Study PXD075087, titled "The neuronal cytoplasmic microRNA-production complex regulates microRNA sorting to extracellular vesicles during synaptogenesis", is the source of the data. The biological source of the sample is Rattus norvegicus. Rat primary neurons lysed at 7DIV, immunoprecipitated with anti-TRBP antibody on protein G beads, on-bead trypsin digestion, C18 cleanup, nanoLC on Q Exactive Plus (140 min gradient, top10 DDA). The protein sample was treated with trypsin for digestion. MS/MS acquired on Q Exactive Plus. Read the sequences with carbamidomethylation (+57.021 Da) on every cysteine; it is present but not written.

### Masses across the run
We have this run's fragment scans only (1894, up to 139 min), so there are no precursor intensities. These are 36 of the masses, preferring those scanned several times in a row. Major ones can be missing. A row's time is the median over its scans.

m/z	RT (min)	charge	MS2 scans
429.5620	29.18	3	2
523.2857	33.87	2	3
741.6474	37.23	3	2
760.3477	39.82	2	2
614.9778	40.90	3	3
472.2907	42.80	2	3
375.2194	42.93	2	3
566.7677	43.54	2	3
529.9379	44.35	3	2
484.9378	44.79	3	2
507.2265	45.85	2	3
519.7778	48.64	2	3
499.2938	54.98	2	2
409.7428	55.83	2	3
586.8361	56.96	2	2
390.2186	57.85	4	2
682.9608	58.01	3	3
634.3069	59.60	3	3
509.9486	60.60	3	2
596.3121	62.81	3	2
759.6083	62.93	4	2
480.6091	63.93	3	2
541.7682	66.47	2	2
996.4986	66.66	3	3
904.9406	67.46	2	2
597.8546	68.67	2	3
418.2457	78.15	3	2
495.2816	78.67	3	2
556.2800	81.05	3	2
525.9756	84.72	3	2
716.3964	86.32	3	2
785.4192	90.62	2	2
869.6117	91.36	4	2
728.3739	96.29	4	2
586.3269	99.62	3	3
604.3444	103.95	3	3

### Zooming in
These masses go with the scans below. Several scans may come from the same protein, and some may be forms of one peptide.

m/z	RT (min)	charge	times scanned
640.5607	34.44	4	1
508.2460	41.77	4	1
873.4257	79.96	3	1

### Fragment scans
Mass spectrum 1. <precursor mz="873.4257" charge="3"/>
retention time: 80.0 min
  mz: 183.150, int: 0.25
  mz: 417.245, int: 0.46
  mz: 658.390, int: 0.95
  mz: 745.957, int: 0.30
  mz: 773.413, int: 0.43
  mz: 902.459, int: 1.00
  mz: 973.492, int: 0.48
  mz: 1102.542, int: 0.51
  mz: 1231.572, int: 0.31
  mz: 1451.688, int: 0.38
Interpretation: SLQKENQEPLGYEEAEDQILER
Est. probability: 90%
Protein: Nestin (Nes, P21263)
Peak annotations:
  mz: 183.150, int: 0.25 [n/a]
  mz: 417.245, int: 0.46 [y3]
  mz: 658.390, int: 0.95 [y5]
  mz: 745.957, int: 0.30 [n/a]
  mz: 773.413, int: 0.43 [y6]
  mz: 902.459, int: 1.00 [y7]
  mz: 973.492, int: 0.48 [y8]
  mz: 1102.542, int: 0.51 [y9]
  mz: 1231.572, int: 0.31 [y10]
  mz: 1451.688, int: 0.38 [y12]

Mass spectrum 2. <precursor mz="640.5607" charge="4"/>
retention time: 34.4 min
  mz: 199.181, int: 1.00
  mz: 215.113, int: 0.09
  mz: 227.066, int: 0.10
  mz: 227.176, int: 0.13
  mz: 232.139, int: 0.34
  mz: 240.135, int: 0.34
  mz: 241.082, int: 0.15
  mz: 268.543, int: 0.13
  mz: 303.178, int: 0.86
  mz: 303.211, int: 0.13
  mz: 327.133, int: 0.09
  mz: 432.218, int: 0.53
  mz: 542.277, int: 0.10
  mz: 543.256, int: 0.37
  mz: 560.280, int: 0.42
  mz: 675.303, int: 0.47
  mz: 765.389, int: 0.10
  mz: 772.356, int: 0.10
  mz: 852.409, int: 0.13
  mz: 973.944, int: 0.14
Interpretation: LIEKESQESLRSPEEEDQEAGR
Est. probability: 90%
Protein: Nestin (Nes, P21263)
Peak annotations:
  mz: 199.181, int: 1.00 [a2]
  mz: 215.113, int: 0.09 [y2-NH3]
  mz: 227.066, int: 0.10 [n/a]
  mz: 227.176, int: 0.13 [b2]
  mz: 232.139, int: 0.34 [y2]
  mz: 240.135, int: 0.34 [n/a]
  mz: 241.082, int: 0.15 [n/a]
  mz: 268.543, int: 0.13 [n/a]
  mz: 303.178, int: 0.86 [y3]
  mz: 303.211, int: 0.13 [n/a]
  mz: 327.133, int: 0.09 [n/a]
  mz: 432.218, int: 0.53 [y4]
  mz: 542.277, int: 0.10 [y5-H2O]
  mz: 543.256, int: 0.37 [y5-NH3]
  mz: 560.280, int: 0.42 [y5]
  mz: 675.303, int: 0.47 [y6]
  mz: 765.389, int: 0.10 [n/a]
  mz: 772.356, int: 0.10 [n/a]
  mz: 852.409, int: 0.13 [n/a]
  mz: 973.944, int: 0.14 [y17(2+)]

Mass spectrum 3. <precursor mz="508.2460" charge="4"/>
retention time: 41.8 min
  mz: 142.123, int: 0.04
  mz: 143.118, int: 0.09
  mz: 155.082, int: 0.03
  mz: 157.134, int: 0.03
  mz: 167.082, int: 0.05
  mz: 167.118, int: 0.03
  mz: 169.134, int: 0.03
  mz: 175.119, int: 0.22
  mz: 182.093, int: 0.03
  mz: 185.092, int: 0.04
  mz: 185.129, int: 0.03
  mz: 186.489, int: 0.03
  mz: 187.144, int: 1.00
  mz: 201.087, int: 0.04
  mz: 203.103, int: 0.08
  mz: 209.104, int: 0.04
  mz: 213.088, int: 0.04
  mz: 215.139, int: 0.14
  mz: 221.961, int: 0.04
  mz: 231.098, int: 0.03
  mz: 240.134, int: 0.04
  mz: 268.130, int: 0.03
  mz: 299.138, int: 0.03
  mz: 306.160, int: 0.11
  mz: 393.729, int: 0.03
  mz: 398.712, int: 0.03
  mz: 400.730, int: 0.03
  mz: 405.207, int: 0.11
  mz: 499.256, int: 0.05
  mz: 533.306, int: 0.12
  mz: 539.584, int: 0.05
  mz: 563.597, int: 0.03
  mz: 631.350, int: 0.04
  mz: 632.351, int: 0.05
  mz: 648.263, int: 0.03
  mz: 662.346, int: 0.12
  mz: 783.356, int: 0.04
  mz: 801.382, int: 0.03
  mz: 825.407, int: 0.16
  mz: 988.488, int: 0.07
Interpretation: TIQAHDVGGYYYEKTER
Est. probability: 99%
Protein: Microtubule-associated protein 1B (Map1b, P15205)
Peak annotations:
  mz: 142.123, int: 0.04 [n/a]
  mz: 143.118, int: 0.09 [n/a]
  mz: 155.082, int: 0.03 [n/a]
  mz: 157.134, int: 0.03 [n/a]
  mz: 167.082, int: 0.05 [n/a]
  mz: 167.118, int: 0.03 [n/a]
  mz: 169.134, int: 0.03 [n/a]
  mz: 175.119, int: 0.22 [y1]
  mz: 182.093, int: 0.03 [n/a]
  mz: 185.092, int: 0.04 [n/a]
  mz: 185.129, int: 0.03 [n/a]
  mz: 186.489, int: 0.03 [n/a]
  mz: 187.144, int: 1.00 [a2]
  mz: 201.087, int: 0.04 [n/a]
  mz: 203.103, int: 0.08 [int(TE-CO)]
  mz: 209.104, int: 0.04 [int(AH)]
  mz: 213.088, int: 0.04 [int(TE-H2O)]
  mz: 215.139, int: 0.14 [b2]
  mz: 221.961, int: 0.04 [n/a]
  mz: 231.098, int: 0.03 [int(TE)]
  mz: 240.134, int: 0.04 [n/a]
  mz: 268.130, int: 0.03 [n/a]
  mz: 299.138, int: 0.03 [n/a]
  mz: 306.160, int: 0.11 [n/a]
  mz: 393.729, int: 0.03 [n/a]
  mz: 398.712, int: 0.03 [n/a]
  mz: 400.730, int: 0.03 [n/a]
  mz: 405.207, int: 0.11 [y3]
  mz: 499.256, int: 0.05 [n/a]
  mz: 533.306, int: 0.12 [y4]
  mz: 539.584, int: 0.05 [y13(3+)]
  mz: 563.597, int: 0.03 [n/a]
  mz: 631.350, int: 0.04 [n/a]
  mz: 632.351, int: 0.05 [n/a]
  mz: 648.263, int: 0.03 [n/a]
  mz: 662.346, int: 0.12 [y5]
  mz: 783.356, int: 0.04 [n/a]
  mz: 801.382, int: 0.03 [n/a]
  mz: 825.407, int: 0.16 [y6]
  mz: 988.488, int: 0.07 [y7]

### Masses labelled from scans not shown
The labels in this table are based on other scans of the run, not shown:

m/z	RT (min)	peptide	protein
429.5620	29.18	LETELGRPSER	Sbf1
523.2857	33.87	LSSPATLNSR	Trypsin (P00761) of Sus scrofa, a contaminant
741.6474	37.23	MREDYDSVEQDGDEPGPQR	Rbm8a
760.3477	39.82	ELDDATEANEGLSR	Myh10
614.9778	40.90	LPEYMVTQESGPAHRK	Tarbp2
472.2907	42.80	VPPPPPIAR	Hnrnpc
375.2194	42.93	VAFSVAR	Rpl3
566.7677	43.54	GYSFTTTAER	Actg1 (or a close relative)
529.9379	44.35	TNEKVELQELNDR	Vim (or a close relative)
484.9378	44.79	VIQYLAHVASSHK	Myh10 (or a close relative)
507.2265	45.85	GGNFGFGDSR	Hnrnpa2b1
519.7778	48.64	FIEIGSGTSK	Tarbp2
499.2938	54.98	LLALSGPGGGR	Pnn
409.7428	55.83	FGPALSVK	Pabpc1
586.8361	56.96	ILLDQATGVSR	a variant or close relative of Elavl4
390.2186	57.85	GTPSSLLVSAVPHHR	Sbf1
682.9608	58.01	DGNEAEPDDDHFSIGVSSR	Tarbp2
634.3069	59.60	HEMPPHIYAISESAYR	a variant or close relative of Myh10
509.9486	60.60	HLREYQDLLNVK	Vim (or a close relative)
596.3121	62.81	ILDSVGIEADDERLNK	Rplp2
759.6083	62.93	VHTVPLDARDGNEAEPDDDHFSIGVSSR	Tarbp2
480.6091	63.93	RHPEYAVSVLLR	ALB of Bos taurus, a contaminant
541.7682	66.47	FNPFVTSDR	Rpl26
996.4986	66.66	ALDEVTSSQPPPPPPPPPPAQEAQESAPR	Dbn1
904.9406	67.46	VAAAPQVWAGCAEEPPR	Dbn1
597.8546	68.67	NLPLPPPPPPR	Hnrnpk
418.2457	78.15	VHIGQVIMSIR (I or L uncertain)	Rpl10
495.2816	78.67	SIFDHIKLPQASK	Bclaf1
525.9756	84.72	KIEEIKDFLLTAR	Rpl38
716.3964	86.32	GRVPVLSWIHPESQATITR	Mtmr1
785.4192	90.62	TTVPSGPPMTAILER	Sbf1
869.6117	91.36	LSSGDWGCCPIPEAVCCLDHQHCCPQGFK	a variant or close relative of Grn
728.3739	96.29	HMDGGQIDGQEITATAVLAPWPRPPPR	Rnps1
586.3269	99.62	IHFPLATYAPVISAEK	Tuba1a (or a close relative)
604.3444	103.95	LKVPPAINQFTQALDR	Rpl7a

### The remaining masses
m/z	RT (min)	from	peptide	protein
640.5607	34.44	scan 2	LIEKESQESLRSPEEEDQEAGR	Nes
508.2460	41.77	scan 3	TIQAHDVGGYYYEKTER	Map1b
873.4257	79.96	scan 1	SLQKENQEPLGYEEAEDQILER	Nes
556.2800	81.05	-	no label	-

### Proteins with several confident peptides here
- Scans 1 and 2: 2 peptides of Nestin (Nes, P21263). These scans cover residues 718-739 and 784-805 of its 1893 residues.